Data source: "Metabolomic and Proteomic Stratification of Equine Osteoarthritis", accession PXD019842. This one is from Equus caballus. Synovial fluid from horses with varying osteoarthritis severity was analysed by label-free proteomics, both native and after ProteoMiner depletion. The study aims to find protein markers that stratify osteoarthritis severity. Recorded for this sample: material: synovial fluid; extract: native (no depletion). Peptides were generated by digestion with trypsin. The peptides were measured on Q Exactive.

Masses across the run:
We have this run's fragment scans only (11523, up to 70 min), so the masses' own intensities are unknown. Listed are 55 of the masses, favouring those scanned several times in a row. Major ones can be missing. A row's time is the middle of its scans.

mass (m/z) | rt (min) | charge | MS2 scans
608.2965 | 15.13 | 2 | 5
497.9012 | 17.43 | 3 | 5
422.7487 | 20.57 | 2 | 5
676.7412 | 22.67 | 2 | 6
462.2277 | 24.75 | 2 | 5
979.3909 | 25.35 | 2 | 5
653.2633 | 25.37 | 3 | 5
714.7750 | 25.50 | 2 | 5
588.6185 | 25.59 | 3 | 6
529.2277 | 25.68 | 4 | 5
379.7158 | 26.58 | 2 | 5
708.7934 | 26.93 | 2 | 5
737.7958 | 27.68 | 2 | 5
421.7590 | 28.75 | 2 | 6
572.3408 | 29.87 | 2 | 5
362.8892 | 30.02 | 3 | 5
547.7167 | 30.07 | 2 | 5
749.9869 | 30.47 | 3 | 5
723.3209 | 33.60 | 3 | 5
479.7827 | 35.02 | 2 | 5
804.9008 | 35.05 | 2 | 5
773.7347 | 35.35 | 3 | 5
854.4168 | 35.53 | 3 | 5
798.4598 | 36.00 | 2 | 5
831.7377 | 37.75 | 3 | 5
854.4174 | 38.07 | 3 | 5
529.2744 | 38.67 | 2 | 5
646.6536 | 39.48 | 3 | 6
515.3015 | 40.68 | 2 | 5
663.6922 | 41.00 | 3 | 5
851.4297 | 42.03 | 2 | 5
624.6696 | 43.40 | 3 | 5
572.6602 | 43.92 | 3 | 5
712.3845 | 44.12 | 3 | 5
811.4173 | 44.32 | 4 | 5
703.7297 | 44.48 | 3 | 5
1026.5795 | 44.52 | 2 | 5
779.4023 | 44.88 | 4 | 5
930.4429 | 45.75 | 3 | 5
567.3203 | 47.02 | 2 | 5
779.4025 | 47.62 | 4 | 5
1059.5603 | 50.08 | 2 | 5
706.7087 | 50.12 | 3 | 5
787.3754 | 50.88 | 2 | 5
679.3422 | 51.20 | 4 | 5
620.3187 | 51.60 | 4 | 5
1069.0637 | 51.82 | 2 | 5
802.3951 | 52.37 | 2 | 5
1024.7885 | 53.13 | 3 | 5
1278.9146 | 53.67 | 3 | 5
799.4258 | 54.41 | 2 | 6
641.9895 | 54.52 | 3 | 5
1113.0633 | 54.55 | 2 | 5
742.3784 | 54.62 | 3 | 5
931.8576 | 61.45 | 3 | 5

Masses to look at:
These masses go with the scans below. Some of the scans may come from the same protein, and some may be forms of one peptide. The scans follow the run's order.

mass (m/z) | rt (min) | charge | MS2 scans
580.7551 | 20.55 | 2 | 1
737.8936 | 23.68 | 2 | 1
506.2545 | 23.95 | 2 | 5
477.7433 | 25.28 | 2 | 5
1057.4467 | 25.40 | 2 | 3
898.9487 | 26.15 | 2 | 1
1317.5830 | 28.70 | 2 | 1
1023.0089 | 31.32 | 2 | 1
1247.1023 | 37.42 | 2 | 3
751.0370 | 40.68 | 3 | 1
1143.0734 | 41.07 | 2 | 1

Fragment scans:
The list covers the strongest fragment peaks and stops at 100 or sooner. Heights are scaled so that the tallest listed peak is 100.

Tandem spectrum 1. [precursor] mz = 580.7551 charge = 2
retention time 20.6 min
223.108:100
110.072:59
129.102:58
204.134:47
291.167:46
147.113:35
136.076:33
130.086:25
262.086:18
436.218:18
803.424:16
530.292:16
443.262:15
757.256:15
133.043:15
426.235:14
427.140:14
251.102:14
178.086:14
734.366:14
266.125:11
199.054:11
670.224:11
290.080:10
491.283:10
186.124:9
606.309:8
Leading candidate: C(cam)EHQDSISGK
Conf.: near certain
From: Albumin (ALB, P35747)
What each peak is: 110.072: imm H; 129.102: y1-H2O; 130.086: y1-NH3; 133.043: a1; 147.113: y1; 186.124: y2-H2O; 204.134: y2; 262.086: a2; 266.125: int. HQ; 290.080: b2; 291.167: y3; 427.140: b3; 436.218: y8++; 491.283: y5; 606.309: y6; 670.224: b5; 734.366: y7; 757.256: b6

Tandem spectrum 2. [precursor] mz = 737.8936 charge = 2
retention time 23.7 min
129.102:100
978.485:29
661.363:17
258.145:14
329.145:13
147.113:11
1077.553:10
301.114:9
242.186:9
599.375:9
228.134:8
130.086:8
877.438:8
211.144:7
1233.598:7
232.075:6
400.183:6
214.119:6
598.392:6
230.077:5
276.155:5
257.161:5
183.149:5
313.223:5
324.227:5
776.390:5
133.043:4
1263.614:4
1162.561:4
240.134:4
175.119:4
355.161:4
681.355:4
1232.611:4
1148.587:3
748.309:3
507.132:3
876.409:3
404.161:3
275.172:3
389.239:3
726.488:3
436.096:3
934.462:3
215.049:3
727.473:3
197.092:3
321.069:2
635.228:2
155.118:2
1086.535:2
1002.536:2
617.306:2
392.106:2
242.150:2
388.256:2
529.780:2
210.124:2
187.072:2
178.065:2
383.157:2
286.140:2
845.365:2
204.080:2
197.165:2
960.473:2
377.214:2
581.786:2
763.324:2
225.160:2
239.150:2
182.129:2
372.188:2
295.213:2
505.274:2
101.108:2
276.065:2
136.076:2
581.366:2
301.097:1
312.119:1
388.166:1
Leading candidate: LKAC(cam)C(cam)DKPLLQ(deam)K
Conf.: very likely
From: Albumin (ALB, P35747)
What each peak is: 101.108: imm K; 129.102: y1-H2O; 130.086: y1-NH3; 133.043: imm C(cam); 147.113: y1; 225.160: b2-NH3; 242.186: b2; 258.145: y2-H2O; 276.155: y2; 295.213: b3-H2O; 313.223: b3; 389.239: y3; 581.786: y9++; 599.375: y5; 617.306: y10++; 681.355: y11++; 727.473: y6; 748.309: b6; 876.409: b7; 1002.536: y8; 1086.535: b9; 1162.561: y9; 1233.598: y10

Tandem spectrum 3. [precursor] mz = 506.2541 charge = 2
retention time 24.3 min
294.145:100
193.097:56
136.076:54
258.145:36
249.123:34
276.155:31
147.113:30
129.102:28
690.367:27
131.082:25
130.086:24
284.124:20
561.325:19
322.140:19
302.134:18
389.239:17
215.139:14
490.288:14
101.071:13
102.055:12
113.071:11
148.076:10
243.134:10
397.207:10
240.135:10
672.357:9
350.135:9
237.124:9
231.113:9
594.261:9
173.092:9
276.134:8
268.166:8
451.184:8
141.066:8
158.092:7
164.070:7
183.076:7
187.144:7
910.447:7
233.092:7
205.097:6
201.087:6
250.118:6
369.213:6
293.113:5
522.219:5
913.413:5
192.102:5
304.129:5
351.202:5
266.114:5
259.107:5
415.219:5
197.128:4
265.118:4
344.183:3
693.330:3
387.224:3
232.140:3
Leading candidate: (cam)-TYEATLEK
Conf.: likely
From: Albumin (ALB, P35747), if the peptide is right
What each peak is: 102.055: imm E; 129.102: y1-H2O; 130.086: y1-NH3; 131.082: a1; 136.076: imm Y; 147.113: y1; 173.092: int. AT; 183.076: int. EA-H2O; 187.144: int. TL-CO; 197.128: int. TL-H2O; 201.087: int. EA; 215.139: int. TL; 243.134: int. LE; 258.145: y2-H2O; 265.118: int. YE-CO; 276.155: y2; 284.124: int. EAT-H2O; 293.113: int. YE; 294.145: a2; 302.134: int. EAT; 304.129: b2-H2O; 322.140: b2; 344.183: int. TLE; 389.239: y3; 415.219: int. EATL; 451.184: b3; 490.288: y4; 522.219: b4; 561.325: y5; 672.357: y6-H2O; 690.367: y6

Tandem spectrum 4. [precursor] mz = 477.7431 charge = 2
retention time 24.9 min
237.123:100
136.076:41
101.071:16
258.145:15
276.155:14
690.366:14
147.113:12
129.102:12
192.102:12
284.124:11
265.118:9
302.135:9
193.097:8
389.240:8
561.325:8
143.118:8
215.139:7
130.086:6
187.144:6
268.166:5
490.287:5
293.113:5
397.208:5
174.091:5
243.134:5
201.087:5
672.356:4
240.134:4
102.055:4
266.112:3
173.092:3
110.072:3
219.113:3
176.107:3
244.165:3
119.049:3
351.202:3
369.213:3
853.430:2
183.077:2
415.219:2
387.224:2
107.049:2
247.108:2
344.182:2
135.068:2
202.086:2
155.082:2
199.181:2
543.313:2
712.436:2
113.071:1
Leading candidate: TYEATLEK
Conf.: near certain
From: Albumin (ALB, P35747)
What each peak is: 102.055: imm E; 129.102: y1-H2O; 130.086: y1-NH3; 136.076: imm Y; 147.113: y1; 155.082: int. AT-H2O; 173.092: int. AT; 183.077: int. EA-H2O; 187.144: int. TL-CO; 201.087: int. EA; 215.139: int. TL; 237.123: a2; 243.134: int. LE; 247.108: b2-H2O; 258.145: y2-H2O; 265.118: b2; 276.155: y2; 284.124: int. EAT-H2O; 293.113: int. YE; 302.135: int. EAT; 344.182: int. TLE; 389.240: y3; 415.219: int. EATL; 490.287: y4; 543.313: y5-H2O; 561.325: y5; 672.356: y6-H2O; 690.366: y6; 853.430: y7

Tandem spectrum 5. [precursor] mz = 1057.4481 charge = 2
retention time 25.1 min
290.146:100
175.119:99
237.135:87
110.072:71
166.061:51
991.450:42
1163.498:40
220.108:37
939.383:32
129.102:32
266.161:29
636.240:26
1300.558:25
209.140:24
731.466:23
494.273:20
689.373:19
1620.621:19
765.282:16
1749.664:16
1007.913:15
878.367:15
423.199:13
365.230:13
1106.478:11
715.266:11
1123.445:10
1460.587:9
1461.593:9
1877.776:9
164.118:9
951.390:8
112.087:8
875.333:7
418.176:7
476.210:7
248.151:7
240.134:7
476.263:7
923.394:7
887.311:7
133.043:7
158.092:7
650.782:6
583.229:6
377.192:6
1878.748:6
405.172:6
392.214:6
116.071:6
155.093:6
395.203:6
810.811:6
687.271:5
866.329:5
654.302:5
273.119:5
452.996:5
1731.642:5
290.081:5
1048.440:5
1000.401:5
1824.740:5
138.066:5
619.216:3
Leading candidate: VHKEC(cam)C(cam)HGDLLEC(cam)ADDR
Conf.: near certain
From: Albumin (ALB, P35747)
What each peak is: 110.072: imm H; 112.087: imm R-NH3; 133.043: imm C(cam); 158.092: y1-NH3; 175.119: y1; 209.140: a2; 237.135: b2; 266.161: int. HK; 273.119: y2-NH3; 290.081: int. EC(cam); 290.146: y2; 365.230: b3; 377.192: int. HKE-H2O; 395.203: int. HKE; 405.172: y3; 418.176: int. KEC(cam); 423.199: int. HGDL; 476.210: y4; 476.263: b4-H2O; 494.273: b4; 619.216: y5-NH3; 636.240: y5; 650.782: y11++; 654.302: b5; 765.282: y6; 810.811: y13++; 866.329: y14-H2O++; 875.333: y14++; 878.367: y7; 923.394: a7; 939.383: y15++; 951.390: b7; 991.450: y8; 1007.913: y16++; 1048.440: parent-H2O++; 1106.478: y9; 1123.445: b9; 1163.498: y10; 1300.558: y11; 1460.587: y12; 1461.593: y12 isotope; 1620.621: y13; 1731.642: y14-H2O; 1749.664: y14; 1824.740: b15

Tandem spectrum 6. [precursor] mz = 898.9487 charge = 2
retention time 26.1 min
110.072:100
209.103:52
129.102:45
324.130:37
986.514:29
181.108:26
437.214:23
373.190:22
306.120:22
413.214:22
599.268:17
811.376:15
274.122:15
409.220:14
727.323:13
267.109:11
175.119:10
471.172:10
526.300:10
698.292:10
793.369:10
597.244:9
Leading candidate: HADIC(cam)TLPEDEKQIK
Conf.: very likely
From: Albumin (ALB, P35747)
What each peak is: 110.072: imm H; 129.102: y1-H2O; 181.108: a2; 209.103: b2; 274.122: int. IC(cam); 306.120: b3-H2O; 324.130: b3; 409.220: a4; 437.214: b4; 471.172: int. PEDE; 597.244: b5; 599.268: int. PEDEK; 698.292: b6; 727.323: int. PEDEKQ; 793.369: b7-H2O; 811.376: b7; 986.514: y8

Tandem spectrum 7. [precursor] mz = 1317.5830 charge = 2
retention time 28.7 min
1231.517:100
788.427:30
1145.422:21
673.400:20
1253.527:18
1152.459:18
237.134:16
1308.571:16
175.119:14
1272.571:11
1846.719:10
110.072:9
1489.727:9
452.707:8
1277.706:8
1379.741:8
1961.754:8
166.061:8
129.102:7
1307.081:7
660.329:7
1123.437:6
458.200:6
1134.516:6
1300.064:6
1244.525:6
Leading candidate: VHKEC(cam)C(cam)HGDLLEC(cam)ADDRADLAK with a sodium ion in place of a proton (+21.982 Da); the site is not settled
Conf.: toss-up
From: Albumin (ALB, P35747), if the peptide is right
What each peak is: 110.072: imm H; 129.102: y1-H2O; 237.134: b2; 458.200: int. ADDR; 673.400: y6; 788.427: y7; 1134.516: y10; 1145.422: b9; 1152.459: b19++; 1244.525: b21++; 1308.571: parent-H2O++; 1489.727: y13; 1846.719: b15; 1961.754: b16

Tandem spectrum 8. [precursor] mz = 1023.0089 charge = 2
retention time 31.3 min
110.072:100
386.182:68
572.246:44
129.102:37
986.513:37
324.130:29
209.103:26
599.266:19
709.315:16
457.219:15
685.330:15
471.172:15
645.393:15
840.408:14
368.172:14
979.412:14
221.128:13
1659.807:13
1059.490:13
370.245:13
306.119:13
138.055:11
Compared with scan 6, this peptide measures about 248.12 Da heavier. The peaks in common include that scan's y8. Shifted by that mass: that scan's b2 to 457.219 (b4 here), b3 to 572.246 (b5 here), b4 to 685.330 (b6 here), b7 to 1059.490 (b9 here).
Leading candidate: TFHADIC(cam)TLPEDEKQIK
Conf.: very likely
From: Albumin (ALB, P35747)
What each peak is: 110.072: imm H; 129.102: y1-H2O; 209.103: int. HA; 221.128: a2; 324.130: int. HAD; 368.172: b3-H2O; 370.245: y3-H2O; 386.182: b3; 457.219: b4; 471.172: int. PEDE; 572.246: b5; 599.266: int. PEDEK; 645.393: y5; 685.330: b6; 986.513: y8; 1059.490: b9

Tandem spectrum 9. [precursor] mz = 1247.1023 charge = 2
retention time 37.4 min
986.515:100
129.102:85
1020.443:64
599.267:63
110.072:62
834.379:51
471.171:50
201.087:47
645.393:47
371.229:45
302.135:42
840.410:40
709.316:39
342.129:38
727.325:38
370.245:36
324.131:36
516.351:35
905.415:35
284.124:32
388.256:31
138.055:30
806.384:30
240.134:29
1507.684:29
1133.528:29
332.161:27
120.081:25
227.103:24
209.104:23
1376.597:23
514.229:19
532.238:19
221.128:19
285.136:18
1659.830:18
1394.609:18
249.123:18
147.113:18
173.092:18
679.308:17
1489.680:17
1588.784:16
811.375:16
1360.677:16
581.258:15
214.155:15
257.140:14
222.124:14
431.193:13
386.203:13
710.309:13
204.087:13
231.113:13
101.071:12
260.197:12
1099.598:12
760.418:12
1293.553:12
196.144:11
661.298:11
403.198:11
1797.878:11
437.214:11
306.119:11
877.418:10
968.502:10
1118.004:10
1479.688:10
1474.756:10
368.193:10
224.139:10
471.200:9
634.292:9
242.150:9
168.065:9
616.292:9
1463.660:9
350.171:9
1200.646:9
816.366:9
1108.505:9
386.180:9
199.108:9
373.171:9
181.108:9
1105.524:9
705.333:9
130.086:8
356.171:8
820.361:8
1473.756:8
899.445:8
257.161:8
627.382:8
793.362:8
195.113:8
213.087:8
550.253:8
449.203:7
Relative to scan 8, this peptide measures about 448.19 Da heavier. Shared peaks include scan 8's y5 and y8. Shifted by that mass: scan 8's b3 to 834.379 (b7 here), b4 to 905.415 (b8 here), b5 to 1020.443 (b9 here), b6 to 1133.528 (b10 here), b9 to 1507.684 (b13 here).
Leading candidate: AETFTFHADIC(cam)TLPEDEKQIK
Conf.: near certain
From: Albumin (ALB, P35747)
What each peak is: 101.071: imm Q; 110.072: imm H; 120.081: imm F; 129.102: y1-H2O; 130.086: y1-NH3; 147.113: y1; 173.092: a2; 181.108: int. HA-CO; 199.108: int. PE-CO; 201.087: b2; 209.104: int. HA; 214.155: int. QI-CO; 221.128: int. TF-CO; 227.103: int. PE; 231.113: int. TF-H2O; 242.150: int. QI; 249.123: int. TF; 257.140: int. FH-CO; 257.161: int. KQ; 260.197: y2; 284.124: b3-H2O; 285.136: int. FH; 302.135: b3; 324.131: int. HAD; 332.161: int. TFT-H2O; 342.129: int. PED; 350.171: int. TFT; 356.171: int. FHA; 368.193: int. EKQ-H2O; 370.245: y3-H2O; 371.229: y3-NH3; 373.171: int. DEK; 386.180: int. TFH; 386.203: int. EKQ; 388.256: y3; 431.193: b4-H2O; 437.214: int. HADI; 449.203: b4; 471.171: int. PEDE; 471.200: int. FHAD; 516.351: y4; 532.238: b5-H2O; 550.253: b5; 599.267: int. PEDEK; 627.382: y5-H2O; 645.393: y5; 679.308: b6-H2O; 727.325: int. PEDEKQ; 760.418: y6; 806.384: a7; 816.366: b7-H2O; 834.379: b7; 877.418: a8; 905.415: b8; 968.502: y8-H2O; 986.515: y8; 1020.443: b9; 1099.598: y9; 1105.524: a10; 1108.505: b19-H2O++; 1133.528: b10; 1200.646: y10; 1293.553: b11; 1360.677: y11; 1376.597: b12-H2O; 1394.609: b12; 1473.756: y12; 1474.756: y12 isotope; 1479.688: a13; 1489.680: b13-H2O; 1507.684: b13; 1588.784: y13; 1659.830: y14

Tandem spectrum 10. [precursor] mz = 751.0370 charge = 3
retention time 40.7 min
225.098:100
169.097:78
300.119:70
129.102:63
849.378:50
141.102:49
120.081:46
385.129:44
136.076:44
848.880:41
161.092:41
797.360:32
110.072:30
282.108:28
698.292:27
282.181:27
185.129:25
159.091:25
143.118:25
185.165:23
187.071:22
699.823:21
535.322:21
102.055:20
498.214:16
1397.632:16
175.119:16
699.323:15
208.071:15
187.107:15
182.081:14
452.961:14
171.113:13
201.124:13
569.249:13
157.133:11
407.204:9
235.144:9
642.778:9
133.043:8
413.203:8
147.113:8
Leading candidate: SHC(cam)IAEVKEDDLPSDLPALAA
Conf.: near certain
From: Albumin (ALB, P35747)
What each peak is: 102.055: imm E; 110.072: imm H; 133.043: imm C(cam); 161.092: y2; 225.098: b2; 282.108: int. PSD-H2O; 282.181: int. LPA; 300.119: int. PSD; 385.129: b3; 413.203: int. DLPS; 498.214: b4; 569.249: b5; 642.778: b11++; 698.292: b6; 699.323: b12++; 699.823: b12++ isotope; 797.360: b7; 848.880: b15++; 849.378: b15++ isotope; 1397.632: b12

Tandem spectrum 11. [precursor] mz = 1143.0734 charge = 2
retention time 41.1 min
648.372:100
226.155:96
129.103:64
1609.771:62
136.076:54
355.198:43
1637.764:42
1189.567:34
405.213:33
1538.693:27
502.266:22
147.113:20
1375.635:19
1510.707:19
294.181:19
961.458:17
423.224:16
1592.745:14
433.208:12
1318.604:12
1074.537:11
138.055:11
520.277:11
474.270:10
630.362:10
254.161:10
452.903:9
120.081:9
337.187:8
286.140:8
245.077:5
Leading candidate: RPC(cam)FSALELDEGYVPKEFK
Conf.: near certain
From: Albumin (ALB, P35747)
What each peak is: 120.081: imm F; 129.103: y1-H2O; 136.076: imm Y; 147.113: y1; 226.155: int. PK; 245.077: int. DE; 254.161: b2; 294.181: y2; 337.187: int. PKE-H2O; 355.198: int. PKE; 405.213: y3-H2O; 423.224: y3; 502.266: int. PKEF; 630.362: y5-H2O; 648.372: y5; 961.458: b8; 1074.537: b9; 1189.567: b10; 1318.604: b11; 1375.635: b12; 1510.707: a13; 1538.693: b13; 1609.771: a14; 1637.764: b14

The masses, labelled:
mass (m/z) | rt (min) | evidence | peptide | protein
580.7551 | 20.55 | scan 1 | C(cam)EHQDSISGK | ALB
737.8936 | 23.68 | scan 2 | LKAC(cam)C(cam)DKPLLQ(deam)K | ALB
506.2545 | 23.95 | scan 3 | (cam)-TYEATLEK (uncertain) | ALB, if the peptide is right
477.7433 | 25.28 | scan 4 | TYEATLEK | ALB
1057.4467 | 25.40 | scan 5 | VHKEC(cam)C(cam)HGDLLEC(cam)ADDR | ALB
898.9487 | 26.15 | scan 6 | HADIC(cam)TLPEDEKQIK | ALB
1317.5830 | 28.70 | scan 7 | VHKEC(cam)C(cam)HGDLLEC(cam)ADDRADLAK and a sodium ion in place of a proton (+21.982 Da), position not fixed by the fragments (only a guess) | ALB, if the peptide is right
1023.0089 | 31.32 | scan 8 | TFHADIC(cam)TLPEDEKQIK | ALB
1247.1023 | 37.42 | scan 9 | AETFTFHADIC(cam)TLPEDEKQIK | ALB
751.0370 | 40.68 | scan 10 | SHC(cam)IAEVKEDDLPSDLPALAA | ALB
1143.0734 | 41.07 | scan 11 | RPC(cam)FSALELDEGYVPKEFK | ALB

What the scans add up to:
- Scans 1, 2, 4, 5, 6, 8, 9, 10 and 11: 9 peptides of Albumin (ALB, P35747). These scans cover residues 264-280, 288-330, 375-382 and 508-547 of its 607 residues. Scans 3 and 7 may belong here too.